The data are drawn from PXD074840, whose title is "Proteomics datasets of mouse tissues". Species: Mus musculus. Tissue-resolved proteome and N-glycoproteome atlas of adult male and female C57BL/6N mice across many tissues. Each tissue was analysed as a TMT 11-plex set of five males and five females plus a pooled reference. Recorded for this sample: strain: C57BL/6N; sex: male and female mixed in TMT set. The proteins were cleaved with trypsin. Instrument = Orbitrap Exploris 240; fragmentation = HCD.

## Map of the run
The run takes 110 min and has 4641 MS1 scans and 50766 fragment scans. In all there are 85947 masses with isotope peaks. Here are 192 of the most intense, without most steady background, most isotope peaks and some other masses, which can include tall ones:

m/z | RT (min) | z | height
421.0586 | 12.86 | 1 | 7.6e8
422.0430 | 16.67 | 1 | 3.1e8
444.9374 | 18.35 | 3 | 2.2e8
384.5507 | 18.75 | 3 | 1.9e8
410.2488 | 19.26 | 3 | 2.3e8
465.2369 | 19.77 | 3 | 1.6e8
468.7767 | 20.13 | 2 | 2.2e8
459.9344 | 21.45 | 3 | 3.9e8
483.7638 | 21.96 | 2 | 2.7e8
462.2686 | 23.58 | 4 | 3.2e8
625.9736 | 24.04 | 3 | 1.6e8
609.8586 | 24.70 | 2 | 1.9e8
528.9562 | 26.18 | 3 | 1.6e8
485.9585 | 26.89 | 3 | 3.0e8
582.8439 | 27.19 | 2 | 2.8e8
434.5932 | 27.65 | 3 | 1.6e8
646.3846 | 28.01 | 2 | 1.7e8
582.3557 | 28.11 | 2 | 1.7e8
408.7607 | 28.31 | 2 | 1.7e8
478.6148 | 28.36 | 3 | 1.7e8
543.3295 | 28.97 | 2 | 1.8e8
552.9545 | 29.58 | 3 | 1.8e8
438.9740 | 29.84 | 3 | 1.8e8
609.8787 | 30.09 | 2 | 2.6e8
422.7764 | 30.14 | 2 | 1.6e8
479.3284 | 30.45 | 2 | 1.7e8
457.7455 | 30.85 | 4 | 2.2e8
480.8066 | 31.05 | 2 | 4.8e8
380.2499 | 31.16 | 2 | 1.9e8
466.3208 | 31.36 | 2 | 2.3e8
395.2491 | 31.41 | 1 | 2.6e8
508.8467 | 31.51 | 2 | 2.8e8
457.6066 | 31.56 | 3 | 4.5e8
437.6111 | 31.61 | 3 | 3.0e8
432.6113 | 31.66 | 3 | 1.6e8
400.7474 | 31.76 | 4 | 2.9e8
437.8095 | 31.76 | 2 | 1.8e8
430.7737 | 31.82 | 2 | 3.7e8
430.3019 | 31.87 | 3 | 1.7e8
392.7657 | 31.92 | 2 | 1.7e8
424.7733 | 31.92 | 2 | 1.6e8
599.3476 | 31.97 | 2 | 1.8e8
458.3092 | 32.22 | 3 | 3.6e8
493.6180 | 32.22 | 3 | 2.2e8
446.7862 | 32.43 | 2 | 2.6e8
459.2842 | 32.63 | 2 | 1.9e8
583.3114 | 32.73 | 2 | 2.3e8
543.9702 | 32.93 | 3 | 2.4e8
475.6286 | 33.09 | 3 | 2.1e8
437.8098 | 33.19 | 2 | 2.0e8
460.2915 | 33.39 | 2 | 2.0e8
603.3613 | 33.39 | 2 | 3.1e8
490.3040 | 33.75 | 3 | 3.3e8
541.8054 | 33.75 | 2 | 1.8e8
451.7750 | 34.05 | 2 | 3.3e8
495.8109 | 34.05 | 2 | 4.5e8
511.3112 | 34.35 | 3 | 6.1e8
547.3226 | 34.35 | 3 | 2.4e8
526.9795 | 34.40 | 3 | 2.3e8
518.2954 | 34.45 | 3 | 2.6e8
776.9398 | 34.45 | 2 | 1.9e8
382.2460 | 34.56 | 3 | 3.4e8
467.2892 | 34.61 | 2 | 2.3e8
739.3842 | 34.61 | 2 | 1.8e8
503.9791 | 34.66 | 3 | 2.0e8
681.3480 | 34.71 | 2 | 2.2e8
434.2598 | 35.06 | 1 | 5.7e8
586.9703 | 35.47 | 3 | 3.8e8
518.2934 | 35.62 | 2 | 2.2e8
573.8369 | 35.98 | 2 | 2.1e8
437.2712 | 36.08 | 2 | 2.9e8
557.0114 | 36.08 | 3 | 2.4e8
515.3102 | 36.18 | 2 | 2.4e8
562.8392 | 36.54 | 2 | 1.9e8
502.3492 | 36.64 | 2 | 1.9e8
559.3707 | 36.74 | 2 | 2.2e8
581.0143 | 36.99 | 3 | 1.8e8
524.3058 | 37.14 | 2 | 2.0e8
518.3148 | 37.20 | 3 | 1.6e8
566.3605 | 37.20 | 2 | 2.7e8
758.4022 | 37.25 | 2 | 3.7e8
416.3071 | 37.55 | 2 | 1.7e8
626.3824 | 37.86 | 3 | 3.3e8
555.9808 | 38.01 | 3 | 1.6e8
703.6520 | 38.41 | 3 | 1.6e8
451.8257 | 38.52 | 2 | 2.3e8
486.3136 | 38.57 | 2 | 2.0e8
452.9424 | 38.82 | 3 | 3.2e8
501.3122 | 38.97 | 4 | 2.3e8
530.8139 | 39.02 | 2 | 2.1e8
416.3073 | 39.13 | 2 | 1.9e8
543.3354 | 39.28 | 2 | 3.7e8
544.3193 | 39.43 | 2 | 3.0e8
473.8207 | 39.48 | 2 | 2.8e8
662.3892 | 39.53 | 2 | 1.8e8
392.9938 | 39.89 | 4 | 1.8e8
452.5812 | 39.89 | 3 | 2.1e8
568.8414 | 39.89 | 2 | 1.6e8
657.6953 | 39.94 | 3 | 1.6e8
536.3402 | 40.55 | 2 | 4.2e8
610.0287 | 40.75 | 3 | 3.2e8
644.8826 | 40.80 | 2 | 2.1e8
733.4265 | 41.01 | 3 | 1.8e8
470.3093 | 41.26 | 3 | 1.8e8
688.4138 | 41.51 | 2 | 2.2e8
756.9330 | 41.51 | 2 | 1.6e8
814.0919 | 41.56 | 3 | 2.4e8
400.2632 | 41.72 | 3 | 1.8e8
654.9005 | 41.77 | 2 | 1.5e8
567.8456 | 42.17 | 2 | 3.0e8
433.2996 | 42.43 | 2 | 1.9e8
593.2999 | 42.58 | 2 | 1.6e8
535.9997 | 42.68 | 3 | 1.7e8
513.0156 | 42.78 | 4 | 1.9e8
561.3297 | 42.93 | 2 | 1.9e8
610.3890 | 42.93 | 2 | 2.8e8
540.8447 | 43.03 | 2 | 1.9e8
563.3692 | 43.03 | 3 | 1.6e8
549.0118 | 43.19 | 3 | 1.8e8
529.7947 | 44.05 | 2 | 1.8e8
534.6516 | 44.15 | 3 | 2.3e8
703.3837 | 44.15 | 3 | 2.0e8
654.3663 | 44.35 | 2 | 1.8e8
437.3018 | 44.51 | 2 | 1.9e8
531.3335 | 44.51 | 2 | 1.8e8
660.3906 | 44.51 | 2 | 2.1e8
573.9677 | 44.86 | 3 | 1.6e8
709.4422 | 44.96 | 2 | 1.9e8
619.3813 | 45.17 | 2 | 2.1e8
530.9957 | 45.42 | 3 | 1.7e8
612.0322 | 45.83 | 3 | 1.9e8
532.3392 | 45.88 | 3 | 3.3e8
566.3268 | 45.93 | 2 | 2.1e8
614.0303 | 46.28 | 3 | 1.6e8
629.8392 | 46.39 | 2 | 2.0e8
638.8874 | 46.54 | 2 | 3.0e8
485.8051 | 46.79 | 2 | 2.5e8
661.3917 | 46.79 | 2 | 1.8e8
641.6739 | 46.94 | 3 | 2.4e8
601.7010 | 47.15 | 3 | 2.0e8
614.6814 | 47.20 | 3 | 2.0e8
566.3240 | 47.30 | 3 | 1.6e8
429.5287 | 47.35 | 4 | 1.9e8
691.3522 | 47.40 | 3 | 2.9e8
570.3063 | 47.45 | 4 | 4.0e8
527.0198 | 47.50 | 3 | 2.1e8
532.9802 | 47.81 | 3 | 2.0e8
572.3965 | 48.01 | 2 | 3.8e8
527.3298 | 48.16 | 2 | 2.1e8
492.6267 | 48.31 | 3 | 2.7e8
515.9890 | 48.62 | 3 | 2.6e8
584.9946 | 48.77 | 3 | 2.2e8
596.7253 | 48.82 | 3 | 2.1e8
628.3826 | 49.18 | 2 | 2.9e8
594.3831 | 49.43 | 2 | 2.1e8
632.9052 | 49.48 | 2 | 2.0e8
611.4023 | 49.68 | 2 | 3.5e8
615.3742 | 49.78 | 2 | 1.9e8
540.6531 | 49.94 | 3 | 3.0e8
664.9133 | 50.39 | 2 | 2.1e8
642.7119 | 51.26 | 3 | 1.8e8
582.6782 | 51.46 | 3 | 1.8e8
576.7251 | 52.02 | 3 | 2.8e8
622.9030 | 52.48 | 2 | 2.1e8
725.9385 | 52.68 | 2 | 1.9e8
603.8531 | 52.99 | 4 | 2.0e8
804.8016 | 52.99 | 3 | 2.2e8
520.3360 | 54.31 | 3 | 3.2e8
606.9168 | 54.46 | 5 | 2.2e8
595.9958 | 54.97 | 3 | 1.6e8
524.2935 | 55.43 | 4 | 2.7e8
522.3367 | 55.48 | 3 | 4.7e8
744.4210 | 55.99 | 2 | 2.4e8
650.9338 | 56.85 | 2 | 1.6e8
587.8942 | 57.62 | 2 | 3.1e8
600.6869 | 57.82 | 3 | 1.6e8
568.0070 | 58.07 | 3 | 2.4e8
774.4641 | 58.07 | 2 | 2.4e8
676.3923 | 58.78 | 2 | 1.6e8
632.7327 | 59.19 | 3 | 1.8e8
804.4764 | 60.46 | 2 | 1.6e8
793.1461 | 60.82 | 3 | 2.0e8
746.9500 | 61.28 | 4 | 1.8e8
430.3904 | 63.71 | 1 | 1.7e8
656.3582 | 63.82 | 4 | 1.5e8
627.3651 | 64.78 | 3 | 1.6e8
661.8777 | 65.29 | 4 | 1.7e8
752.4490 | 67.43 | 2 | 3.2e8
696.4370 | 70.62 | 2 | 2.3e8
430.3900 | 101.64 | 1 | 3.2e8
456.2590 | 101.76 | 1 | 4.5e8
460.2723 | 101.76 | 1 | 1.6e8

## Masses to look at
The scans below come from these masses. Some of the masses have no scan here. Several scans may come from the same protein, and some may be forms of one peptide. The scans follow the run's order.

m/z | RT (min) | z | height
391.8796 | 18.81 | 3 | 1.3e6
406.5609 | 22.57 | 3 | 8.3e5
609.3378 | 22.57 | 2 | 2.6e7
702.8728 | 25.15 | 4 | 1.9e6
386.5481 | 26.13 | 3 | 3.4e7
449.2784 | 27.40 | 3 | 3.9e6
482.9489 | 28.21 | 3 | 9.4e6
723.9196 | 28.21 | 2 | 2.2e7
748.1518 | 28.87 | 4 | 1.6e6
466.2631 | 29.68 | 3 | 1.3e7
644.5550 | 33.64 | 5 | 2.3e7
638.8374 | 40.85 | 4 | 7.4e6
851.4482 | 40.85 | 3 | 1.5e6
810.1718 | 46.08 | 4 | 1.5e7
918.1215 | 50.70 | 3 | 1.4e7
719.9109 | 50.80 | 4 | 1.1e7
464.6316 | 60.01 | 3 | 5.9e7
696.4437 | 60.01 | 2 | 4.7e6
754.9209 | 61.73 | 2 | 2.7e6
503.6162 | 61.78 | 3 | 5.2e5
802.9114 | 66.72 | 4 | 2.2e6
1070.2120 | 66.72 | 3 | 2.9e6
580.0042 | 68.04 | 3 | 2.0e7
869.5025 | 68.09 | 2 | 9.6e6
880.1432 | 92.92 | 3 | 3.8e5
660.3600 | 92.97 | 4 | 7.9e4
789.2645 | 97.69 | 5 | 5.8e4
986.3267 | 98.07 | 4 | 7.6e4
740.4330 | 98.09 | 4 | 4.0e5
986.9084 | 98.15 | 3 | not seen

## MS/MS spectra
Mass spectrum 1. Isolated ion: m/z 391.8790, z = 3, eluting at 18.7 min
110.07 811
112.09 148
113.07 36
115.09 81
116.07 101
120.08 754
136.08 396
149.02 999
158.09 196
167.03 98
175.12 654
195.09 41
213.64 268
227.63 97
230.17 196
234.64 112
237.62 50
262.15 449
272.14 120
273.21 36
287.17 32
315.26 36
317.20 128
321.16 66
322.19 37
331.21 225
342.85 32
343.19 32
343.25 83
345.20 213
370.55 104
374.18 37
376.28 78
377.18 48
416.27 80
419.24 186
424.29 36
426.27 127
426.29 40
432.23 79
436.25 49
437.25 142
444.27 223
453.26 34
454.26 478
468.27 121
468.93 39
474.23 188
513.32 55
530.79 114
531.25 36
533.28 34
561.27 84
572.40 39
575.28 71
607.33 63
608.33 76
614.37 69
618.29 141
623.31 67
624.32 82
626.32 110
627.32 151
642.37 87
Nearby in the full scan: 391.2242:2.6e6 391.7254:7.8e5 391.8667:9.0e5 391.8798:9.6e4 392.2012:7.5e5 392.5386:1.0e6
Peak identities: 175.12 y1; 331.21 y3; 468.27 y4; 234.64 y4^2+; 343.25 b1; 158.09 y1-NH3; 426.29 b2-CH4SO; 513.32 b3-CH4SO; 642.37 b4-CH4SO; 315.26 a1; 370.55 p-CH4SO^3+; 110.07 immonium H; 112.09 immonium R-NH3; 230.17 cleaved tag
First choice: (tmt)-LM(ox)SEHGVR
Match probability: 0.95
From: Succinate--CoA ligase [GDP-forming] subunit beta, mitochondrial (Suclg2, Q9Z2I8)

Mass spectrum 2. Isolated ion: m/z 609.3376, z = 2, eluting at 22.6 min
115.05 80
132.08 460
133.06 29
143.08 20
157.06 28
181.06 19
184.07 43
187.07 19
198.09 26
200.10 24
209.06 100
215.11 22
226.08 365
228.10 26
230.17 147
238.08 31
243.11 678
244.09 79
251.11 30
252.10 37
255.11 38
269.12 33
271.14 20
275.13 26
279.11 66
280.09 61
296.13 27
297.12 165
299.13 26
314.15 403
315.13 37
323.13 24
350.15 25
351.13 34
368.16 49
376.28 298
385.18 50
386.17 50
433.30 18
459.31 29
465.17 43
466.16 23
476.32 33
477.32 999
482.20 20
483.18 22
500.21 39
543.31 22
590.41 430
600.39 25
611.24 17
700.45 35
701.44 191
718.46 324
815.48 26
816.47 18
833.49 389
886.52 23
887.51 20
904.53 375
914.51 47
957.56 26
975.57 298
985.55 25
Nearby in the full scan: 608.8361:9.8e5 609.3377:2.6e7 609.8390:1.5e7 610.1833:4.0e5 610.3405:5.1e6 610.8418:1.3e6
Peak identities: 376.28 y1; 477.32 y2; 590.41 y3; 718.46 y4; 833.49 y5; 904.53 y6; 975.57 y7; 243.11 b2; 314.15 b3; 385.18 b4; 500.21 b5; 459.31 y2-H2O; 700.45 y4-H2O; 701.44 y4-NH3; 815.48 y5-H2O; 816.47 y5-NH3; 886.52 y6-H2O; 887.51 y6-NH3; 957.56 y7-H2O; 543.31 y8-H2O^2+; 226.08 b2-NH3; 296.13 b3-H2O; 297.12 b3-NH3; 368.16 b4-NH3; 482.20 b5-H2O; 483.18 b5-NH3; 611.24 b6-NH3; 215.11 a2; 143.08 int(AA); 187.07 int(AD); 200.10 int(QA); 244.09 int(DQ); 271.14 int(QAA); 315.13 int(ADQ); 386.17 int(QAAD); 230.17 cleaved tag
First choice: NQAADQITK(tmt)
Match probability: 0.99
From: Succinate--CoA ligase [GDP-forming] subunit beta, mitochondrial (Suclg2, Q9Z2I8)

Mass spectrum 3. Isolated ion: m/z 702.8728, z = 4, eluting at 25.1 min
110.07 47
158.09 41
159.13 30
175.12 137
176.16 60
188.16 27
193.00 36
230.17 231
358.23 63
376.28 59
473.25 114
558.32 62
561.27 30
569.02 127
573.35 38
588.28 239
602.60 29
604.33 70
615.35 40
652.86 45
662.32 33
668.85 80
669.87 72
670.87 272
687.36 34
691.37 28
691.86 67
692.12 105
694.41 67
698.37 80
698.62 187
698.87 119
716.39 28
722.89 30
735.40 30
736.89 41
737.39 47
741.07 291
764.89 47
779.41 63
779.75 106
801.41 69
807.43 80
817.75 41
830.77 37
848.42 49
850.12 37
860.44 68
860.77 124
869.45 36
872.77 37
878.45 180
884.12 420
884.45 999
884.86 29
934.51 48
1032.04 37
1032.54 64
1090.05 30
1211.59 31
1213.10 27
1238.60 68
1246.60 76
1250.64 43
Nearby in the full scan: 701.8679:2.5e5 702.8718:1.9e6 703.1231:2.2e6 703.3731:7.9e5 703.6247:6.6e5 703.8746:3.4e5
Peak identities: 175.12 y1; 561.27 y6; 662.32 y7; 604.33 y10^2+; 668.85 y11^2+; 741.07 y18^3+; 779.41 y19^3+; 817.75 y20^3+; 358.23 b1; 473.25 b2; 588.28 b3; 558.32 b6^2+; 615.35 b8^2+; 736.89 b10^2+; 801.41 b11^2+; 716.39 b14^3+; 830.77 b18^3+; 158.09 y1-NH3; 698.37 p-H2O^4+; 698.62 p-NH3^4+; 230.17 cleaved tag; 698.87 p-NH3^4+ isotope; 737.39 b10^2+ isotope; 779.75 y19^3+ isotope
First choice: (tmt)-QDDLGK(tmt)GGNEESTK(tmt)TGNAGSR
Match probability: 0.99
From: Superoxide dismutase [Cu-Zn] (Sod1, P08228)

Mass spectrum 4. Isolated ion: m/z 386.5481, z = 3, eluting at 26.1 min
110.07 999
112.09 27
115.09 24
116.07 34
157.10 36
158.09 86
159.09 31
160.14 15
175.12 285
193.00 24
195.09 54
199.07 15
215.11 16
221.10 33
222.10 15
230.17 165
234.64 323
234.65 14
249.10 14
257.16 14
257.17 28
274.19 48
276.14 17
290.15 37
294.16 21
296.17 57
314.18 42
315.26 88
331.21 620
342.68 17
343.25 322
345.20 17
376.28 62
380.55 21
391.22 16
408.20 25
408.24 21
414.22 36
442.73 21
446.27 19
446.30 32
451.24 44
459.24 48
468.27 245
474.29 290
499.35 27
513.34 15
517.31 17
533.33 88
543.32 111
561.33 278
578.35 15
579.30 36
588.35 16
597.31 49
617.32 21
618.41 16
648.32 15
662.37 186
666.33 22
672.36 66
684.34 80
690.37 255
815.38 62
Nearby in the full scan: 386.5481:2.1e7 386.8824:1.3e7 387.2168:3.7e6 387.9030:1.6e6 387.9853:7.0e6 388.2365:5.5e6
Against scan 1, this peptide measures about 15.99 Da lighter. The peaks in common include scan 1's b1, y1, y3, y4 and y4^2+.
Peak identities: 175.12 y1; 274.19 y2; 331.21 y3; 468.27 y4; 234.64 y4^2+; 597.31 y5; 684.34 y6; 342.68 y6^2+; 815.38 y7; 408.20 y7^2+; 343.25 b1; 474.29 b2; 561.33 b3; 690.37 b4; 414.22 b5^2+; 442.73 b6^2+; 158.09 y1-NH3; 257.16 y2-NH3; 314.18 y3-NH3; 451.24 y4-NH3; 579.30 y5-H2O; 290.15 y5-H2O^2+; 666.33 y6-H2O; 543.32 b3-H2O; 672.36 b4-H2O; 315.26 a1; 446.30 a2; 533.33 a3; 662.37 a4; 380.55 p-H2O^3+; 157.10 int(GV); 195.09 int(HG); 294.16 int(HGV); 110.07 immonium H; 112.09 immonium R-NH3; 230.17 cleaved tag
First choice: (tmt)-LMSEHGVR
Match probability: 0.99
From: Succinate--CoA ligase [GDP-forming] subunit beta, mitochondrial (Suclg2, Q9Z2I8)

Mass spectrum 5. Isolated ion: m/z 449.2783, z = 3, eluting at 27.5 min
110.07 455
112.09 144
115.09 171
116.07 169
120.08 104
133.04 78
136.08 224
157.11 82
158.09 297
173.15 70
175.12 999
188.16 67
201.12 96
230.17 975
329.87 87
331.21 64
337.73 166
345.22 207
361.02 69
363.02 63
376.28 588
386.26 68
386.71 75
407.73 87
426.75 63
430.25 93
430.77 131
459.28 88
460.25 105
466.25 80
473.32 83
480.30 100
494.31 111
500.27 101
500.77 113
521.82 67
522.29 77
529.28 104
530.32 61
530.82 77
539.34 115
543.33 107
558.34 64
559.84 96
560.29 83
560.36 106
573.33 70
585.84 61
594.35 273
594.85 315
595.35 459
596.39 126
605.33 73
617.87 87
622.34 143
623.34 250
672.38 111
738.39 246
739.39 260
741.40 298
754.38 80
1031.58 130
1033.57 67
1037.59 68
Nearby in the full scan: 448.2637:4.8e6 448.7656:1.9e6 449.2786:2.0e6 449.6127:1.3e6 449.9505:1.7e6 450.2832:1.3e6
Peak identities: 175.12 y1; 337.73 y4^2+; 494.31 y7^2+; 430.25 b2; 543.33 b3; 672.38 b4; 157.11 y1-H2O; 158.09 y1-NH3; 331.21 a1; 112.09 immonium R-NH3; 230.17 cleaved tag
First choice: (tmt)-EALEAAK(tmt)R
Match probability: 0.95
From: Succinate--CoA ligase [GDP-forming] subunit beta, mitochondrial (Suclg2, Q9Z2I8)

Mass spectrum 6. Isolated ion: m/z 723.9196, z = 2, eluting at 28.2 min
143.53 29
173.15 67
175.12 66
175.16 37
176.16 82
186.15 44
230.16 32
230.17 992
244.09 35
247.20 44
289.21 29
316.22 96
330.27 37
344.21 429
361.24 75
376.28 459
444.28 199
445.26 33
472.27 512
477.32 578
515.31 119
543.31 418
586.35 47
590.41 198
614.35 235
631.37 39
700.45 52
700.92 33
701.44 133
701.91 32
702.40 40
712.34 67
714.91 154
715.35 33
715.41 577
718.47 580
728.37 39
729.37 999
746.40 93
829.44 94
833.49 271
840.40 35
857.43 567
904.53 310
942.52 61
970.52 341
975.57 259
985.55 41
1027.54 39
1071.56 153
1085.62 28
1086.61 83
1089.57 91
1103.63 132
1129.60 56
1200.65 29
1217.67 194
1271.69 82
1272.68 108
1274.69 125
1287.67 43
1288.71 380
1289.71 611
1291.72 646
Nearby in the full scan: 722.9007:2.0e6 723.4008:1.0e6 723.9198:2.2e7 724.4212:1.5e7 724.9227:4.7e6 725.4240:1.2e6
Against scan 2, the neutral mass is about 229.16 Da heavier. The peaks in common include scan 2's y1, y2, y3, y4, y5, y6 and y7. Shifted by that mass: scan 2's b2 to 472.27, b3 to 543.31, b4 to 614.35, b5 to 729.37.
Peak identities: 376.28 y1; 477.32 y2; 590.41 y3; 718.47 y4; 833.49 y5; 904.53 y6; 975.57 y7; 1103.63 y8; 344.21 b1; 472.27 b2; 543.31 b3; 614.35 b4; 729.37 b5; 857.43 b6; 970.52 b7; 1071.56 b8; 700.45 y4-H2O; 701.44 y4-NH3; 1085.62 y8-H2O; 1086.61 y8-NH3; 712.34 b5-NH3; 840.40 b6-NH3; 316.22 a1; 444.28 a2; 515.31 a3; 586.35 a4; 829.44 a6; 942.52 a7; 714.91 p-H2O^2+; 715.41 p-NH3^2+; 244.09 int(DQ); 230.17 cleaved tag
First choice: (tmt)-NQAADQITK(tmt)
Match probability: 0.99
From: Succinate--CoA ligase [GDP-forming] subunit beta, mitochondrial (Suclg2, Q9Z2I8)

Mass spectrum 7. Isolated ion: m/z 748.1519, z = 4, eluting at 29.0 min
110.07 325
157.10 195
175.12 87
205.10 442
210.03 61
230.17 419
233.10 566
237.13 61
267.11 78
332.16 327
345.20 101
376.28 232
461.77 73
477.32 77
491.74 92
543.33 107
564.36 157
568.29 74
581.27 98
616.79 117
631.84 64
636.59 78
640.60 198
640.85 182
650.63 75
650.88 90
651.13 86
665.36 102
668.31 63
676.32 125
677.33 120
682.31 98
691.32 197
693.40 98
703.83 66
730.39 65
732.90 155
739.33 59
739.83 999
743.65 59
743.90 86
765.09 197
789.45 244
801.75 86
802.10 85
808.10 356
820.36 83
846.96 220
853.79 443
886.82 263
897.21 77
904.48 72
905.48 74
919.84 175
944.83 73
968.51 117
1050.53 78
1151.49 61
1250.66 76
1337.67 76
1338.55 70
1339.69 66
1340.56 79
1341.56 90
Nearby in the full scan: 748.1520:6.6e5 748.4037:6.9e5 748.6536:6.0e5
Peak identities: 376.28 y1; 477.32 y2; 564.36 y3; 693.40 y4; 1050.53 y8; 732.90 y10^2+; 789.45 y11^2+; 846.96 y12^2+; 904.48 y13^2+; 968.51 y14^2+; 765.09 y15^3+; 808.10 y16^3+; 853.79 y17^3+; 886.82 y18^3+; 665.36 y18^4+; 919.84 y19^3+; 233.10 b2; 332.16 b3; 568.29 b5; 205.10 a2; 743.65 p-H2O^4+; 743.90 p-NH3^4+; 237.13 int(VH); 267.11 int(HE); 730.39 int(EK(tmt)QD); 110.07 immonium H; 230.17 cleaved tag
First choice: TMVVHEK(tmt)QDDLGK(tmt)GGNEESTK(tmt)
Match probability: 0.99
From: Superoxide dismutase [Cu-Zn] (Sod1, P08228)

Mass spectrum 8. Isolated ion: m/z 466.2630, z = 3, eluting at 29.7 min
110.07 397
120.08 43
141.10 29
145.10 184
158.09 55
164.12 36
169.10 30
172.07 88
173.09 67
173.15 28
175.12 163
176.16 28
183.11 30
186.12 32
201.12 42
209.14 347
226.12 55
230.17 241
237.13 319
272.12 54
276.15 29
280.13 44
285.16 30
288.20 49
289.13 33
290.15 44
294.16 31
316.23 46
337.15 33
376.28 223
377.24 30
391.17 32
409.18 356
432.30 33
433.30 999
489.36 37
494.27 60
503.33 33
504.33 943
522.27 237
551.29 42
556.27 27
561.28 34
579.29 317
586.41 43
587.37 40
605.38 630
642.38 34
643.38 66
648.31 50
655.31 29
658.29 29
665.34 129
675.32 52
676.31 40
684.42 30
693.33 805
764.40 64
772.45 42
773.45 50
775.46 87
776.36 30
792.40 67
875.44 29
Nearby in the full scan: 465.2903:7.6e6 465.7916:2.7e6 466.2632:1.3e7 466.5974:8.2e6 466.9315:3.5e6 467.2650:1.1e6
Peak identities: 376.28 y1; 433.30 y2; 504.33 y3; 605.38 y4; 237.13 b2; 294.16 b3; 409.18 b4; 522.27 b5; 579.29 b6; 290.15 b6^2+; 693.33 b7; 792.40 b8; 587.37 y4-H2O; 276.15 b3-H2O; 391.17 b4-H2O; 561.28 b6-H2O; 675.32 b7-H2O; 676.31 b7-NH3; 875.44 b9-H2O; 209.14 a2; 494.27 a5; 551.29 a6; 665.34 a7; 764.40 a8; 145.10 int(TA-CO); 172.07 int(GN); 173.09 int(TA); 183.11 int(VT-H2O); 201.12 int(VT); 272.12 int(VGD); 285.16 int(LGN); 110.07 immonium H; 230.17 cleaved tag
First choice: HVGDLGNVTAGK(tmt)
Match probability: 0.99
From: Superoxide dismutase [Cu-Zn] (Sod1, P08228)

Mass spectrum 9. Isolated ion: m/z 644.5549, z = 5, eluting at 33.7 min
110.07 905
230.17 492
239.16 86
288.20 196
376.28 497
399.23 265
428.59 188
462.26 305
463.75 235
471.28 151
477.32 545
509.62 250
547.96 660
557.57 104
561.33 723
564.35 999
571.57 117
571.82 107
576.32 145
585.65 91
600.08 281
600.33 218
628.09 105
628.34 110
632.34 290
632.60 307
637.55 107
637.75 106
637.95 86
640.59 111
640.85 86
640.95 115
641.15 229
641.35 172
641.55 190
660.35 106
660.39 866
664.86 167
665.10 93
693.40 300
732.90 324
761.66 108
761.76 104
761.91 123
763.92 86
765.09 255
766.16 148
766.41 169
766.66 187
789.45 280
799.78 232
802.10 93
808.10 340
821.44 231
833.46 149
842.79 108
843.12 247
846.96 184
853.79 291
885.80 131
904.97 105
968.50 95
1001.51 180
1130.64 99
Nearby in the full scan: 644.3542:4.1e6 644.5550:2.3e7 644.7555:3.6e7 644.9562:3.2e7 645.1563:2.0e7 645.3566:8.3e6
Against scan 7, the neutral mass is about 229.16 Da heavier. The peaks in common include scan 7's y4, y10^2+, y11^2+, y12^2+, y14^2+, y15^3+, y16^3+ and y17^3+. Moved by the same mass: that scan's b2 to 462.26, b3 to 561.33.
Peak identities: 376.28 y1; 477.32 y2; 239.16 y2^2+; 564.35 y3; 693.40 y4; 732.90 y10^2+; 789.45 y11^2+; 846.96 y12^2+; 968.50 y14^2+; 765.09 y15^3+; 808.10 y16^3+; 853.79 y17^3+; 462.26 b2; 561.33 b3; 660.39 b4; 399.23 b5^2+; 463.75 b6^2+; 428.59 b7^3+; 471.28 b8^3+; 763.92 b9^2+; 509.62 b9^3+; 821.44 b10^2+; 547.96 b10^3+; 585.65 b11^3+; 761.76 b15^3+; 799.78 b16^3+; 842.79 b17^3+; 885.80 b18^3+; 640.95 p-H2O^5+; 641.15 p-NH3^5+; 110.07 immonium H; 230.17 cleaved tag; 641.35 p-NH3^5+ isotope; 641.55 p-NH3^5+ 2nd isotope; 843.12 b17^3+ isotope
First choice: (tmt)-TMVVHEK(tmt)QDDLGK(tmt)GGNEESTK(tmt)
Match probability: 0.99
From: Superoxide dismutase [Cu-Zn] (Sod1, P08228)

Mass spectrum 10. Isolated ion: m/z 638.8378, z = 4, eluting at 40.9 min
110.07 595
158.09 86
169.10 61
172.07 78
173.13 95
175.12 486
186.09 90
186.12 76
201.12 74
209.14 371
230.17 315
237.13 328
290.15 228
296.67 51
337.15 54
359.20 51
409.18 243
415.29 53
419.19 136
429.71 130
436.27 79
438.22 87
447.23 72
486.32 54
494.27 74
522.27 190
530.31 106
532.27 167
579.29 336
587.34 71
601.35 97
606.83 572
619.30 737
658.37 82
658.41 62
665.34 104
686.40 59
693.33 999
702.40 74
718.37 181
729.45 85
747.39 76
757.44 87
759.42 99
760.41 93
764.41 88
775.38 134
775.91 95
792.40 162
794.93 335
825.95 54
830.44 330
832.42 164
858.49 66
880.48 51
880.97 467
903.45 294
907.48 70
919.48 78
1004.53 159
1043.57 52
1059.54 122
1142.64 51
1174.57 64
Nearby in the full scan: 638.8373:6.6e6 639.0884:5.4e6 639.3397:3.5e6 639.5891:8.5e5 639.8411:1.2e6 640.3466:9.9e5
Relative to scan 8, the neutral mass is about 1155.55 Da heavier. Shared peaks include that scan's b2, b4, b5, b6, b7 and b8.
Peak identities: 175.12 y1; 290.15 y2; 419.19 y3; 532.27 y4; 619.30 y5; 718.37 y6; 832.42 y7; 903.45 y8; 1059.54 y10; 1174.57 y11; 794.93 y13^2+; 830.44 y14^2+; 880.97 y15^2+; 237.13 b2; 409.18 b4; 522.27 b5; 579.29 b6; 693.33 b7; 792.40 b8; 447.23 b9^2+; 775.91 b14^2+; 158.09 y1-NH3; 775.38 b8-NH3; 438.22 b9-H2O^2+; 209.14 a2; 494.27 a5; 665.34 a7; 764.41 a8; 172.07 int(GN); 173.13 int(VT-CO); 186.09 int(AN); 201.12 int(VT); 415.29 int(GK(tmt)); 486.32 int(AGK(tmt)); 530.31 int(GK(tmt)D); 587.34 int(GK(tmt)DG); 601.35 int(AGK(tmt)D); 110.07 immonium H; 230.17 cleaved tag
First choice: HVGDLGNVTAGK(tmt)DGVANVSIEDR
Match probability: 0.99
From: Superoxide dismutase [Cu-Zn] (Sod1, P08228)

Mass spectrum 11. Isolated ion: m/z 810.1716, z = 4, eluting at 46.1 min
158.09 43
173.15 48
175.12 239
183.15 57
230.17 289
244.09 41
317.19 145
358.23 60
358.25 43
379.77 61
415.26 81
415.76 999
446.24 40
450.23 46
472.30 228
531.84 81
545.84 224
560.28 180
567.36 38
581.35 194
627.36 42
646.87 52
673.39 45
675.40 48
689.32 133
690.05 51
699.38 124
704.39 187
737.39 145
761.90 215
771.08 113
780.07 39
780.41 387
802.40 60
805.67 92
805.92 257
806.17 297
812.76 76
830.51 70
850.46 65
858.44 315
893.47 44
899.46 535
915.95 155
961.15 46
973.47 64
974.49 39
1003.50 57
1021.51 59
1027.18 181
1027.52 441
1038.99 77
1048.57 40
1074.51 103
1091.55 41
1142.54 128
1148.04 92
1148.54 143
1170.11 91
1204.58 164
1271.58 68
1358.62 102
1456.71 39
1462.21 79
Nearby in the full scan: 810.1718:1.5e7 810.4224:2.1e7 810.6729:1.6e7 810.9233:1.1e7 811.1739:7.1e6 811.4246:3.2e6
Peak identities: 175.12 y1; 317.19 y3; 446.24 y4; 560.28 y5; 689.32 y6; 802.40 y7; 899.46 y8; 450.23 y8^2+; 1142.54 y10; 1271.58 y11; 1358.62 y12; 858.44 y13^2+; 915.95 y14^2+; 973.47 y15^2+; 1038.99 y16^2+; 1074.51 y17^2+; 1148.04 y18^2+; 1204.58 y19^2+; 358.23 b1; 358.25 b2^2+; 830.51 b3; 415.76 b3^2+; 472.30 b4^2+; 545.84 b5^2+; 581.35 b6^2+; 646.87 b7^2+; 704.39 b8^2+; 761.90 b9^2+; 627.36 b10^3+; 1048.57 b12^2+; 699.38 b12^3+; 737.39 b13^3+; 1170.11 b14^2+; 780.41 b14^3+; 812.76 b15^3+; 850.46 b16^3+; 893.47 b17^3+; 158.09 y1-NH3; 805.67 p-H2O^4+; 805.92 p-NH3^4+; 244.09 int(EN); 230.17 cleaved tag; 806.17 p-NH3^4+ isotope; 1148.54 y18^2+ isotope
First choice: (tmt)-QK(tmt)DIFAMDDK(tmt)SENEPIENEAAR
Match probability: 0.99
From: Succinate--CoA ligase [GDP-forming] subunit beta, mitochondrial (Suclg2, Q9Z2I8)

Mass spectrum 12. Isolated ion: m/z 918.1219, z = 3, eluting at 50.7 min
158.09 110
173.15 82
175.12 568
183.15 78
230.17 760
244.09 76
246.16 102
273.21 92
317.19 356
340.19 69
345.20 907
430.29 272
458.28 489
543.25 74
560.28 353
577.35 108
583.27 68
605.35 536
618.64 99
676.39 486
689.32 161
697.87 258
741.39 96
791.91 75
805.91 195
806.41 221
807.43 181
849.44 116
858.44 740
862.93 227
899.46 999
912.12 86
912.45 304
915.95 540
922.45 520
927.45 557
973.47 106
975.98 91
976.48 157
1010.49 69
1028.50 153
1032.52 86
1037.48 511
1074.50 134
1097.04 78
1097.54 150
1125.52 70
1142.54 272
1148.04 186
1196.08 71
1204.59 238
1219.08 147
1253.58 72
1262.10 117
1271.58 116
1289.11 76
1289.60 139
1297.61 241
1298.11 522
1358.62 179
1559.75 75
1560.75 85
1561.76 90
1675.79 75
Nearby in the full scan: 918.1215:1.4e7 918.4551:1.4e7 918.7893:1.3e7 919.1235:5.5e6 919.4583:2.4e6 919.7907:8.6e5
Compared with scan 11, this peptide measures about 485.31 Da lighter. Recurring here: scan 11's y11, y12, y13^2+, y14^2+, y15^2+, y17^2+, y18^2+ and y19^2+. Moved by the same mass, divided by the ion's charge: that scan's b3 to 345.20 (b1 here), b12^2+ to 805.91 (b10^2+ here), b14^2+ to 927.45 (b12^2+ here).
Peak identities: 175.12 y1; 246.16 y2; 317.19 y3; 560.28 y5; 689.32 y6; 899.46 y8; 1028.50 y9; 1142.54 y10; 1271.58 y11; 1358.62 y12; 858.44 y13^2+; 915.95 y14^2+; 973.47 y15^2+; 1074.50 y17^2+; 1148.04 y18^2+; 1204.59 y19^2+; 345.20 b1; 458.28 b2; 605.35 b3; 676.39 b4; 807.43 b5; 922.45 b6; 1037.48 b7; 697.87 b8^2+; 741.39 b9^2+; 805.91 b10^2+; 862.93 b11^2+; 927.45 b12^2+; 975.98 b13^2+; 1032.52 b14^2+; 1097.04 b15^2+; 158.09 y1-NH3; 543.25 y5-NH3; 1010.49 y9-H2O; 1125.52 y10-NH3; 1253.58 y11-H2O; 849.44 y13-H2O^2+; 1196.08 y19-NH3^2+; 430.29 a2; 577.35 a3; 912.12 p-H2O^3+; 912.45 p-NH3^3+; 244.09 int(EN); 340.19 int(EPI); 583.27 int(PIENE); 230.17 cleaved tag; 806.41 b10^2+ isotope; 976.48 b13^2+ isotope; 1097.54 b15^2+ isotope
First choice: (tmt)-DIFAMDDK(tmt)SENEPIENEAAR
Match probability: 0.99
From: Succinate--CoA ligase [GDP-forming] subunit beta, mitochondrial (Suclg2, Q9Z2I8)

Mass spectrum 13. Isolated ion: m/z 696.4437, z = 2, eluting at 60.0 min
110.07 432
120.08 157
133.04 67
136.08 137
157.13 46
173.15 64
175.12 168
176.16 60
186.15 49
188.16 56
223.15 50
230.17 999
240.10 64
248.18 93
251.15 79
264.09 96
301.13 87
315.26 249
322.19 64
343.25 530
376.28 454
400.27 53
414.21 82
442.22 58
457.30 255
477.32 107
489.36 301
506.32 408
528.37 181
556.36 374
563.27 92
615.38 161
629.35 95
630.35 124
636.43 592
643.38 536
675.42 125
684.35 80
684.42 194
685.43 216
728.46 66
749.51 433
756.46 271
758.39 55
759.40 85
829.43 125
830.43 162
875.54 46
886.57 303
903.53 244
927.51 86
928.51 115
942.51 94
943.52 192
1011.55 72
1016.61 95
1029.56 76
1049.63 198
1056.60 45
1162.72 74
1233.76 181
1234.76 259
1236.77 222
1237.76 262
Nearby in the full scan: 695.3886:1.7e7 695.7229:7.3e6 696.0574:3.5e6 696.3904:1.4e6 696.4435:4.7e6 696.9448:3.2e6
Peak identities: 376.28 y1; 489.36 y2; 636.43 y3; 749.51 y4; 886.57 y5; 1049.63 y6; 343.25 b1; 506.32 b2; 643.38 b3; 756.46 b4; 903.53 b5; 1016.61 b6; 315.26 a1; 615.38 a3; 728.46 a4; 875.54 a5; 223.15 int(HL-CO); 251.15 int(HL); 301.13 int(YH); 414.21 int(YHL); 110.07 immonium H; 120.08 immonium F; 136.08 immonium Y; 230.17 cleaved tag
First choice: (tmt)-LYHLFLK(tmt)
Match probability: 0.99
From: Succinate--CoA ligase [GDP-forming] subunit beta, mitochondrial (Suclg2, Q9Z2I8)
Likely interfering peptide: (tmt)-IGGVQQDTILAEGLHFR [z=3] - 175.12 y1; 322.19 y2; 400.27 b2; 457.30 b3; 556.36 b4; 629.35 y5; 684.42 b5; 758.39 y6; 829.43 y7; 927.51 b7; 942.51 y8

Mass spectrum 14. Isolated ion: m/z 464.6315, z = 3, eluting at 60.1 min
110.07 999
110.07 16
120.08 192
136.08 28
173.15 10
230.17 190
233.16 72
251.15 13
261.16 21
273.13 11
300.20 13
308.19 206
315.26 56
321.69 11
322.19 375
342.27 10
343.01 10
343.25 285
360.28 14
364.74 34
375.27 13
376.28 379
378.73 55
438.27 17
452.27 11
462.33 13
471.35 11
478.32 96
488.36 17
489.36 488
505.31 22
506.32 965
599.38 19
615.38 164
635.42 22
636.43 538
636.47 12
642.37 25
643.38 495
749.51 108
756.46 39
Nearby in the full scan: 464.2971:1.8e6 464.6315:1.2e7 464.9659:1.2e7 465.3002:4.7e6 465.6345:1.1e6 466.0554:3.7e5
The same neutral mass as scan 13, in a different charge state and at about the same time. Shared peaks include scan 13's b1, b2, b3, b4, y1, y2, y3 and y4.
Peak identities: 376.28 y1; 489.36 y2; 636.43 y3; 749.51 y4; 343.25 b1; 506.32 b2; 643.38 b3; 322.19 b3^2+; 756.46 b4; 378.73 b4^2+; 452.27 b5^2+; 471.35 y2-H2O; 315.26 a1; 478.32 a2; 615.38 a3; 233.16 int(LF-CO); 251.15 int(HL); 261.16 int(LF); 110.07 immonium H; 120.08 immonium F; 136.08 immonium Y; 230.17 cleaved tag
First choice: (tmt)-LYHLFLK(tmt)
Match probability: 0.99
From: Succinate--CoA ligase [GDP-forming] subunit beta, mitochondrial (Suclg2, Q9Z2I8)

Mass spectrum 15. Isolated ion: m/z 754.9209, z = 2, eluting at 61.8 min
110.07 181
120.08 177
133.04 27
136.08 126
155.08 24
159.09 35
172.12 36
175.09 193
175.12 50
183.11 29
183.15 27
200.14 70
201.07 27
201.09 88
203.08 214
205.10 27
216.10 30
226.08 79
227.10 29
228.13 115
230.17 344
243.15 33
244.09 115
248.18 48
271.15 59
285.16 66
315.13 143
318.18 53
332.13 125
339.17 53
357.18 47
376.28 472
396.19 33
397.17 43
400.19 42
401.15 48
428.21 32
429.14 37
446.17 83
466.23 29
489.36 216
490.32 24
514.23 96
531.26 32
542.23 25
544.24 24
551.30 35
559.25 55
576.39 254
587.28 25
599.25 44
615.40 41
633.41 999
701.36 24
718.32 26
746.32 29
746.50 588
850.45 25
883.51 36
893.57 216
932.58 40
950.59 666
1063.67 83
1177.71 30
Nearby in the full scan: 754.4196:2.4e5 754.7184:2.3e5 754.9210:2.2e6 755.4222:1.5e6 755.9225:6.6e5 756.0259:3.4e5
Peak identities: 376.28 y1; 489.36 y2; 576.39 y3; 633.41 y4; 746.50 y5; 893.57 y6; 950.59 y7; 1063.67 y8; 1177.71 y9; 203.08 b2; 332.13 b3; 446.17 b4; 559.25 b5; 615.40 y4-H2O; 932.58 y7-H2O; 429.14 b4-NH3; 542.23 b5-NH3; 599.25 b6-NH3; 746.32 b7-NH3; 175.09 a2; 531.26 a5; 200.14 int(NL-CO); 201.09 int(AE); 205.10 int(GF); 216.10 int(EN-CO); 226.08 int(EN-H2O); 228.13 int(NL); 244.09 int(EN); 285.16 int(NLG); 315.13 int(AEN); 318.18 int(LGF); 339.17 int(ENL-H2O); 357.18 int(ENL); 428.21 int(AENL); 120.08 immonium F; 230.17 cleaved tag
First choice: MAENLGFLGSLK(tmt)
Match probability: 0.99
From: Succinate--CoA ligase [GDP-forming] subunit beta, mitochondrial (Suclg2, Q9Z2I8)

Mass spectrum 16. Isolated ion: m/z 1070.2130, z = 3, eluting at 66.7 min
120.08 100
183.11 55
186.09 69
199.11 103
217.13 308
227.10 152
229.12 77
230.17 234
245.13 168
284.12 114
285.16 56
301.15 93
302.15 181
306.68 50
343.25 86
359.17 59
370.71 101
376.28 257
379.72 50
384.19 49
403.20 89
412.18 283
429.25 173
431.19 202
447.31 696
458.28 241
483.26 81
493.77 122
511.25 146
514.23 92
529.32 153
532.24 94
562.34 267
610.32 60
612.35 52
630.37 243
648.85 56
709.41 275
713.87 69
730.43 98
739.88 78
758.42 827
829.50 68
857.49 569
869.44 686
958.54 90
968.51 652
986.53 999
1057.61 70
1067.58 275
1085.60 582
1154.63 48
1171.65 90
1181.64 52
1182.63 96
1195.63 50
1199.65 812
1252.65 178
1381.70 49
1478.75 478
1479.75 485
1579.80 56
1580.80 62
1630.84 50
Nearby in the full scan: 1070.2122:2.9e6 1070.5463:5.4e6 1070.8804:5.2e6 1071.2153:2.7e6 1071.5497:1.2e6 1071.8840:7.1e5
Peak identities: 376.28 y1; 447.31 y2; 562.34 y3; 709.41 y4; 869.44 y5; 968.51 y6; 1067.58 y7; 1195.63 y8; 1252.65 y9; 1381.70 y10; 1478.75 y11; 739.88 y11^2+; 1579.80 y12; 343.25 b1; 458.28 b2; 529.32 b3; 630.37 b4; 758.42 b5; 857.49 b6; 986.53 b7; 1085.60 b8; 1199.65 b9; 612.35 b4-H2O; 1181.64 b9-H2O; 1182.63 b9-NH3; 730.43 a5; 829.50 a6; 958.54 a7; 1057.61 a8; 1171.65 a9; 186.09 int(GQ); 199.11 int(TP); 217.13 int(PF-CO); 227.10 int(PE); 229.12 int(VE); 245.13 int(PF); 284.12 int(PEG); 285.16 int(GQV); 301.15 int(ATQ); 302.15 int(PFG); 359.17 int(NPF); 412.18 int(PEGQ); 431.19 int(PFGE); 511.25 int(PEGQV); 532.24 int(PFGET); 610.32 int(PEGQVV); 120.08 immonium F; 230.17 cleaved tag; 1479.75 y11 isotope; 1580.80 y12 isotope
First choice: (tmt)-IDATQVEVNPFGETPEGQVVC(cam)FDAK(tmt)
Match probability: 0.99
From: Succinate--CoA ligase [GDP-forming] subunit beta, mitochondrial (Suclg2, Q9Z2I8)

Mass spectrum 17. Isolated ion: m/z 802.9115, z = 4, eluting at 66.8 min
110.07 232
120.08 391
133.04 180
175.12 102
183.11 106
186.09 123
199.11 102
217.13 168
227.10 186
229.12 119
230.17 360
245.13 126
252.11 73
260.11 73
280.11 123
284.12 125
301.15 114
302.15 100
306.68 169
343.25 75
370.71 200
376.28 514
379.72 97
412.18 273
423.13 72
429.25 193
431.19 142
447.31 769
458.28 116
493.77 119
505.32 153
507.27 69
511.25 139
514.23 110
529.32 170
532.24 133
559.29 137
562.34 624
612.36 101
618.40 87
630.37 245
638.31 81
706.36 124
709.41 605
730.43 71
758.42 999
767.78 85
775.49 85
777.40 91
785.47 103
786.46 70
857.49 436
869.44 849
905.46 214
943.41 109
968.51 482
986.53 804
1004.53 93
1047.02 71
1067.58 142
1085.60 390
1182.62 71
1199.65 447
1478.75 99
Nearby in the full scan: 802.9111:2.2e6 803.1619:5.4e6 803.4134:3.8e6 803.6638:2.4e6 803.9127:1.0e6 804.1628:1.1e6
Same neutral mass as scan 16, at another charge and at about the same time. The peaks in common include scan 16's y1, y2, y3, y4, y5, y6, y7 and y11.
Peak identities: 376.28 y1; 447.31 y2; 562.34 y3; 709.41 y4; 869.44 y5; 968.51 y6; 1067.58 y7; 1478.75 y11; 343.25 b1; 458.28 b2; 529.32 b3; 630.37 b4; 758.42 b5; 857.49 b6; 986.53 b7; 1085.60 b8; 1199.65 b9; 612.36 b4-H2O; 1182.62 b9-NH3; 730.43 a5; 186.09 int(GQ); 199.11 int(TP); 217.13 int(PF-CO); 227.10 int(PE); 229.12 int(VE); 245.13 int(PF); 260.11 int(VC(cam)); 284.12 int(PEG); 301.15 int(ATQ); 302.15 int(PFG); 412.18 int(PEGQ); 423.13 int(C(cam)FD); 431.19 int(PFGE); 511.25 int(PEGQV); 532.24 int(PFGET); 120.08 immonium F; 133.04 immonium C(cam); 230.17 cleaved tag
First choice: (tmt)-IDATQVEVNPFGETPEGQVVC(cam)FDAK(tmt)
Match probability: 0.99
From: Succinate--CoA ligase [GDP-forming] subunit beta, mitochondrial (Suclg2, Q9Z2I8)

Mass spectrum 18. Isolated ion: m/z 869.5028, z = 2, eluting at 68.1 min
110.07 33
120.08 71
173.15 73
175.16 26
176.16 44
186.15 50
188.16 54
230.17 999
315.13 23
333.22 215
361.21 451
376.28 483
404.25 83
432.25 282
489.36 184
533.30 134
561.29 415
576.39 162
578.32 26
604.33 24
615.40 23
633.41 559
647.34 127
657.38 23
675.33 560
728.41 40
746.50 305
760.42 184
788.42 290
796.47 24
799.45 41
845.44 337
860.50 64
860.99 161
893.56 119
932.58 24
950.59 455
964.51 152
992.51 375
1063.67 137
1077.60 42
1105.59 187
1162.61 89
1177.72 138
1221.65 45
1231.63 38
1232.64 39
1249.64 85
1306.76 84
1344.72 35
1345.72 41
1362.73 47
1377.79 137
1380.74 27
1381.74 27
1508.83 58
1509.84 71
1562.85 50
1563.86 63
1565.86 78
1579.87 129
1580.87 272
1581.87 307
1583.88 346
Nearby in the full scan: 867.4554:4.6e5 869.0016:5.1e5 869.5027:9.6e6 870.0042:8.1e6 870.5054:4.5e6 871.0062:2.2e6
Relative to scan 15, this peptide measures about 229.16 Da heavier. The peaks in common include scan 15's y2, y3, y4, y5, y6, y7, y8 and y9. Shifted by that mass: that scan's b2 to 432.25, b3 to 561.29, b4 to 675.33, b5 to 788.42.
Peak identities: 376.28 y1; 489.36 y2; 576.39 y3; 633.41 y4; 746.50 y5; 893.56 y6; 950.59 y7; 1063.67 y8; 1177.72 y9; 1306.76 y10; 1377.79 y11; 361.21 b1; 432.25 b2; 561.29 b3; 675.33 b4; 788.42 b5; 845.44 b6; 992.51 b7; 1105.59 b8; 1162.61 b9; 1249.64 b10; 1362.73 b11; 615.40 y4-H2O; 932.58 y7-H2O; 1231.63 b10-H2O; 1344.72 b11-H2O; 333.22 a1; 404.25 a2; 533.30 a3; 647.34 a4; 760.42 a5; 964.51 a7; 1077.60 a8; 1221.65 a10; 860.50 p-H2O^2+; 860.99 p-NH3^2+; 315.13 int(AEN); 120.08 immonium F; 230.17 cleaved tag; 1232.64 b10-H2O isotope; 1345.72 b11-H2O isotope
First choice: (tmt)-MAENLGFLGSLK(tmt)
Match probability: 0.99
From: Succinate--CoA ligase [GDP-forming] subunit beta, mitochondrial (Suclg2, Q9Z2I8)

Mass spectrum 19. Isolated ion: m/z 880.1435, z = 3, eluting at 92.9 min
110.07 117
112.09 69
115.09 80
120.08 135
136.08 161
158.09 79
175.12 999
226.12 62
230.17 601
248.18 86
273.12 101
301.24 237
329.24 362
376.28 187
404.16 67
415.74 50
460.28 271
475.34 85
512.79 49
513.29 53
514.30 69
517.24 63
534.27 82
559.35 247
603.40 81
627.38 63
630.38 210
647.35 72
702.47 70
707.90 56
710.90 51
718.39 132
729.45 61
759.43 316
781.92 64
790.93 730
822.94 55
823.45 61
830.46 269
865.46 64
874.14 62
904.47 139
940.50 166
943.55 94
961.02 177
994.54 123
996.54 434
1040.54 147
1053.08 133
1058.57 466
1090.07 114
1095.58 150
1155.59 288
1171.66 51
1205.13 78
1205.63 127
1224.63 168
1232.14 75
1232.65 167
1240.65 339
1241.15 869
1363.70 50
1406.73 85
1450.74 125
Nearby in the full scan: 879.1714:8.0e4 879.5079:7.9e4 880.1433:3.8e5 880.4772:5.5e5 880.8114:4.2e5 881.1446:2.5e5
Peak identities: 175.12 y1; 534.27 y4; 647.35 y5; 718.39 y6; 994.54 y8; 1095.58 y9; 1224.63 y10; 790.93 y13^2+; 940.50 y16^2+; 1040.54 y18^2+; 1090.07 y19^2+; 1155.59 y20^2+; 329.24 b1; 460.28 b2; 559.35 b3; 630.38 b4; 759.43 b5; 830.46 b6; 943.55 b7; 1058.57 b8; 1171.66 b9; 707.90 b11^2+; 822.94 b13^2+; 904.47 b14^2+; 961.02 b15^2+; 996.54 b16^2+; 1053.08 b17^2+; 1232.65 b20^2+; 158.09 y1-NH3; 273.12 y2-NH3; 404.16 y3-NH3; 517.24 y4-NH3; 1363.70 y11-NH3; 1450.74 y12-NH3; 781.92 y13-H2O^2+; 301.24 a1; 874.14 p-H2O^3+; 112.09 immonium R-NH3; 136.08 immonium Y; 230.17 cleaved tag; 823.45 b13^2+ isotope
First choice: (tmt)-VMVAEALDISRETYLAILMDR
Match probability: 0.99
From: Succinate--CoA ligase [GDP-forming] subunit beta, mitochondrial (Suclg2, Q9Z2I8)

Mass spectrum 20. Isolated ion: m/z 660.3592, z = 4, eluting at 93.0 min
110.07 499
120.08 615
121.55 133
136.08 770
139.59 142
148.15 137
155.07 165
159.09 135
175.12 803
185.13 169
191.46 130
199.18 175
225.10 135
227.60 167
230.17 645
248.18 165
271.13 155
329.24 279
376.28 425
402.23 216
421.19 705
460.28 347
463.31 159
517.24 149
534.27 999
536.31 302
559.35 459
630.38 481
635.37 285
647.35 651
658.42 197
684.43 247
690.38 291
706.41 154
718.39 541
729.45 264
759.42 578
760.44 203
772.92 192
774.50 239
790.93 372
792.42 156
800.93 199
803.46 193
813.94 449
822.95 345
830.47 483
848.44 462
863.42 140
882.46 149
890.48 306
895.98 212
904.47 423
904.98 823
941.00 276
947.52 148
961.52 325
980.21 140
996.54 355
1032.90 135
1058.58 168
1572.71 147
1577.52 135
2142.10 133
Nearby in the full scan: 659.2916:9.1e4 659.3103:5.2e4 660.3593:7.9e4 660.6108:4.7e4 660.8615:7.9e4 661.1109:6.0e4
The same neutral mass as scan 19, at another charge and at about the same time. The peaks in common include that scan's b13^2+, b14^2+, b16^2+, y1, y4, y5, y6 and y13^2+.
Peak identities: 175.12 y1; 421.19 y3; 534.27 y4; 647.35 y5; 718.39 y6; 790.93 y13^2+; 848.44 y14^2+; 904.98 y15^2+; 329.24 b1; 460.28 b2; 559.35 b3; 630.38 b4; 759.42 b5; 830.47 b6; 1058.58 b8; 822.95 b13^2+; 904.47 b14^2+; 996.54 b16^2+; 517.24 y4-NH3; 813.94 b13-H2O^2+; 185.13 int(AL); 136.08 immonium Y; 230.17 cleaved tag
First choice: (tmt)-VMVAEALDISRETYLAILMDR
Match probability: 0.99
From: Succinate--CoA ligase [GDP-forming] subunit beta, mitochondrial (Suclg2, Q9Z2I8)

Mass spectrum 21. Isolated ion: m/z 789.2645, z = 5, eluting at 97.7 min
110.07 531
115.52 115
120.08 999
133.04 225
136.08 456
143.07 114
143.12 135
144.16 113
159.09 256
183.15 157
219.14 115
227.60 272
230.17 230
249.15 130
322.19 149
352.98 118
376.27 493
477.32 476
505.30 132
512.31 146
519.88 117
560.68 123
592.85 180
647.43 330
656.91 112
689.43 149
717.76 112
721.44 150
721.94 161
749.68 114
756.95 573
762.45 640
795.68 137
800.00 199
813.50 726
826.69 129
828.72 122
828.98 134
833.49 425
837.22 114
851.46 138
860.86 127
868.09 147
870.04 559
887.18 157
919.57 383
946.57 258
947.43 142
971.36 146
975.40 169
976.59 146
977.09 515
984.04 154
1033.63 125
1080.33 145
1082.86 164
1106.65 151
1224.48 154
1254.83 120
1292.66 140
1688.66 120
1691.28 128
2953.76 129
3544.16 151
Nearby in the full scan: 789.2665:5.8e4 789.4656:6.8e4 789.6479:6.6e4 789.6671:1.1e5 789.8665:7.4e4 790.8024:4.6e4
Peak identities: 376.27 y1; 477.32 y2; 647.43 y4; 762.45 y5; 833.49 y6; 946.57 y7; 656.91 b8^2+; 721.44 b9^2+; 756.95 b10^2+; 813.50 b11^2+; 870.04 b12^2+; 919.57 b13^2+; 976.59 b14^2+; 120.08 immonium F; 133.04 immonium C(cam); 230.17 cleaved tag; 721.94 b9^2+ isotope
First choice: (tmt)-LLTSDPK(tmt)VEAILVNIFGGIVNC(cam)AIIAN(deam)GITK(tmt)
Match probability: 0.90
From: Succinate--CoA ligase [GDP-forming] subunit beta, mitochondrial (Suclg2, Q9Z2I8)

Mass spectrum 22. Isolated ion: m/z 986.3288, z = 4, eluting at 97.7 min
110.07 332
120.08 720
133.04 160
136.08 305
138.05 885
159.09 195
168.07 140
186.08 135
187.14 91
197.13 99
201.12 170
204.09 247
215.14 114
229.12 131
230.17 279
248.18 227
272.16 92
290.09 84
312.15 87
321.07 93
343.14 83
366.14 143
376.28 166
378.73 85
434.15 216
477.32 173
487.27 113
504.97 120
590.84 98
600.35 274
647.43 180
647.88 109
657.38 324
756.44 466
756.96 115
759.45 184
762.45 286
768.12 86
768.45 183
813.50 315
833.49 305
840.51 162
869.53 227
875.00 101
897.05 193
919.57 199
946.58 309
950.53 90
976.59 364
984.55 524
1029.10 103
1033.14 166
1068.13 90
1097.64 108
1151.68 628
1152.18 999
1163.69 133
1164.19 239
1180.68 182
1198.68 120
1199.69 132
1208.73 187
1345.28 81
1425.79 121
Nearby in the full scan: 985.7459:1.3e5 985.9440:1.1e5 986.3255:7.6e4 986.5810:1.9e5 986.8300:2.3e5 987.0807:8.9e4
The same neutral mass as scan 21, at another charge and at about the same time. Recurring here: scan 21's b13^2+, b14^2+, y1, y2, y4, y5, y6 and y7.
Peak identities: 376.28 y1; 477.32 y2; 647.43 y4; 762.45 y5; 833.49 y6; 946.58 y7; 759.45 b5; 756.96 b10^2+; 813.50 b11^2+; 919.57 b13^2+; 976.59 b14^2+; 1033.14 b15^2+; 1163.69 b18^2+; 272.16 int(GIT); 657.38 int(SDPK(tmt)); 120.08 immonium F; 133.04 immonium C(cam); 230.17 cleaved tag; 1164.19 b18^2+ isotope
First choice: (tmt)-LLTSDPK(tmt)VEAILVNIFGGIVNC(cam)AIIAN(deam)GITK(tmt)
Match probability: 0.90
From: Succinate--CoA ligase [GDP-forming] subunit beta, mitochondrial (Suclg2, Q9Z2I8)

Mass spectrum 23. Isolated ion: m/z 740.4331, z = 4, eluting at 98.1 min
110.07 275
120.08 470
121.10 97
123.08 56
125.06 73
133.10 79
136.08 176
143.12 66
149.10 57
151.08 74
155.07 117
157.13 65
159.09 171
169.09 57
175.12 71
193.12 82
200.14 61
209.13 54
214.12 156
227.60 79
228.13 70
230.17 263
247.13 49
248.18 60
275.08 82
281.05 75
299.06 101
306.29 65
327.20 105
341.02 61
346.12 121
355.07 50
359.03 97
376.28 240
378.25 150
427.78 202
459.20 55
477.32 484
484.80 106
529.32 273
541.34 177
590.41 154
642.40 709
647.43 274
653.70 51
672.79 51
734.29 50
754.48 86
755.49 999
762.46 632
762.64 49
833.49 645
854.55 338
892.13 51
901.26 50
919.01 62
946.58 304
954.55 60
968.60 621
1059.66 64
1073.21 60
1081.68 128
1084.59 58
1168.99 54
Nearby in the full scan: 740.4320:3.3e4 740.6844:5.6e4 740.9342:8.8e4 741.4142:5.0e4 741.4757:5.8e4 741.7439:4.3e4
Against scan 22, this peptide measures about 983.58 Da lighter. Recurring here: that scan's y1, y2, y4, y5, y6 and y7.
Peak identities: 376.28 y1; 477.32 y2; 590.41 y3; 647.43 y4; 762.46 y5; 833.49 y6; 946.58 y7; 1059.66 y8; 529.32 b3; 642.40 b4; 755.49 b5; 854.55 b6; 968.60 b7; 1081.68 b8; 200.14 int(NI-CO); 214.12 int(VN); 228.13 int(NI); 275.08 int(NC(cam)); 327.20 int(LVN); 346.12 int(NC(cam)A); 459.20 int(NC(cam)AI); 120.08 immonium F; 230.17 cleaved tag
First choice: (tmt)-VEAILVNIFGGIVNC(cam)AIIAN(deam)GITK(tmt)
Match probability: 0.99
From: Succinate--CoA ligase [GDP-forming] subunit beta, mitochondrial (Suclg2, Q9Z2I8)

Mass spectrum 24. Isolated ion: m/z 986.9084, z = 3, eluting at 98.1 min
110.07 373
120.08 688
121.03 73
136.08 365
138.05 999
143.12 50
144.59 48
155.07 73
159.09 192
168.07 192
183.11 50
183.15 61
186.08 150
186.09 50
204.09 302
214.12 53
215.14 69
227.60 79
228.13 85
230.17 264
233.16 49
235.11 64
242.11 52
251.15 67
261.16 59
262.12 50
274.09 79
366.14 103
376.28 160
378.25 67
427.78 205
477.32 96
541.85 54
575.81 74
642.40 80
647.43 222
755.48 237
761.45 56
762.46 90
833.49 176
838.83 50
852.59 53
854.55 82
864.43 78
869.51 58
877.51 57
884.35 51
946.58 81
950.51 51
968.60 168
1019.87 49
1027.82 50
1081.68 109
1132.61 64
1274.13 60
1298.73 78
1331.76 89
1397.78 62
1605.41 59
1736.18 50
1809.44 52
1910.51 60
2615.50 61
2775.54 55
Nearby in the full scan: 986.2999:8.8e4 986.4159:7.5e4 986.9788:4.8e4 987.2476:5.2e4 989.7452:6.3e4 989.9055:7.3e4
The same neutral mass as scan 23, at another charge and at about the same time. The peaks in common include that scan's b7, b8, y1, y2, y4, y5, y6 and y7.
Peak identities: 376.28 y1; 477.32 y2; 647.43 y4; 762.46 y5; 833.49 y6; 946.58 y7; 642.40 b4; 755.48 b5; 854.55 b6; 968.60 b7; 1081.68 b8; 228.13 int(GGI); 262.12 int(FGG); 120.08 immonium F; 230.17 cleaved tag
First choice: (tmt)-VEAILVNIFGGIVNC(cam)AIIAN(deam)GITK(tmt)
Match probability: 0.90
From: Succinate--CoA ligase [GDP-forming] subunit beta, mitochondrial (Suclg2, Q9Z2I8)

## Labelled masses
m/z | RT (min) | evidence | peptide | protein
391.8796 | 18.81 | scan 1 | (tmt)-LM(ox)SEHGVR | Suclg2
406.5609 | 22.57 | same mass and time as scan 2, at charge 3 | NQAADQITK(tmt) | Suclg2
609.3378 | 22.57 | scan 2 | NQAADQITK(tmt) | Suclg2
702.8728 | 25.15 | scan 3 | (tmt)-QDDLGK(tmt)GGNEESTK(tmt)TGNAGSR | Sod1
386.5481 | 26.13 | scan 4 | (tmt)-LMSEHGVR | Suclg2
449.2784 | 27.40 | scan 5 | (tmt)-EALEAAK(tmt)R | Suclg2
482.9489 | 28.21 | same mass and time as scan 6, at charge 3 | (tmt)-NQAADQITK(tmt) | Suclg2
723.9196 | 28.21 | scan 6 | (tmt)-NQAADQITK(tmt) | Suclg2
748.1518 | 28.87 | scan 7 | TMVVHEK(tmt)QDDLGK(tmt)GGNEESTK(tmt) | Sod1
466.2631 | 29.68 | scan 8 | HVGDLGNVTAGK(tmt) | Sod1
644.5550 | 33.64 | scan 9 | (tmt)-TMVVHEK(tmt)QDDLGK(tmt)GGNEESTK(tmt) | Sod1
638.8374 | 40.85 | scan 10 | HVGDLGNVTAGK(tmt)DGVANVSIEDR | Sod1
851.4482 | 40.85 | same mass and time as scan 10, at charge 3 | HVGDLGNVTAGK(tmt)DGVANVSIEDR | Sod1
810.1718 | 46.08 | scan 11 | (tmt)-QK(tmt)DIFAMDDK(tmt)SENEPIENEAAR | Suclg2
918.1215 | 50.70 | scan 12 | (tmt)-DIFAMDDK(tmt)SENEPIENEAAR | Suclg2
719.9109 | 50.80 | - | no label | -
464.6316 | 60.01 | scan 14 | (tmt)-LYHLFLK(tmt) | Suclg2
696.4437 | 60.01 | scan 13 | (tmt)-LYHLFLK(tmt) | Suclg2
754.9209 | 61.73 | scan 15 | MAENLGFLGSLK(tmt) | Suclg2
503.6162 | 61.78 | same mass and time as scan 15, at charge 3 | MAENLGFLGSLK(tmt) | Suclg2
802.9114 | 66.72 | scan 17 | (tmt)-IDATQVEVNPFGETPEGQVVC(cam)FDAK(tmt) | Suclg2
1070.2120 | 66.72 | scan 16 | (tmt)-IDATQVEVNPFGETPEGQVVC(cam)FDAK(tmt) | Suclg2
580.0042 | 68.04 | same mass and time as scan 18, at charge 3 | (tmt)-MAENLGFLGSLK(tmt) | Suclg2
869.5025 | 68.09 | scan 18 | (tmt)-MAENLGFLGSLK(tmt) | Suclg2
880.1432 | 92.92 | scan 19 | (tmt)-VMVAEALDISRETYLAILMDR | Suclg2
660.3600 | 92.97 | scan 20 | (tmt)-VMVAEALDISRETYLAILMDR | Suclg2
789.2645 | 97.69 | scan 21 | (tmt)-LLTSDPK(tmt)VEAILVNIFGGIVNC(cam)AIIAN(deam)GITK(tmt) | Suclg2
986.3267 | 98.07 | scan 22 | (tmt)-LLTSDPK(tmt)VEAILVNIFGGIVNC(cam)AIIAN(deam)GITK(tmt) | Suclg2
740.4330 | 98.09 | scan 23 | (tmt)-VEAILVNIFGGIVNC(cam)AIIAN(deam)GITK(tmt) | Suclg2
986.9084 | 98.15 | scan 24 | (tmt)-VEAILVNIFGGIVNC(cam)AIIAN(deam)GITK(tmt) | Suclg2

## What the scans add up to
- Scans 1, 2, 4, 5, 6, 11, 12, 13, 14, 15, 16, 17, 18, 19, 20, 21, 22, 23 and 24: 11 peptides of Succinate--CoA ligase [GDP-forming] subunit beta, mitochondrial (Suclg2, Q9Z2I8). These scans cover residues 49-56, 68-75, 141-161, 208-260, 271-292 and 349-379 of its 433 residues.
- Scans 3, 7, 8, 9 and 10: 4 peptides of Superoxide dismutase [Cu-Zn] (Sod1, P08228). These scans cover residues 81-103 and 117-144 of its 154 residues.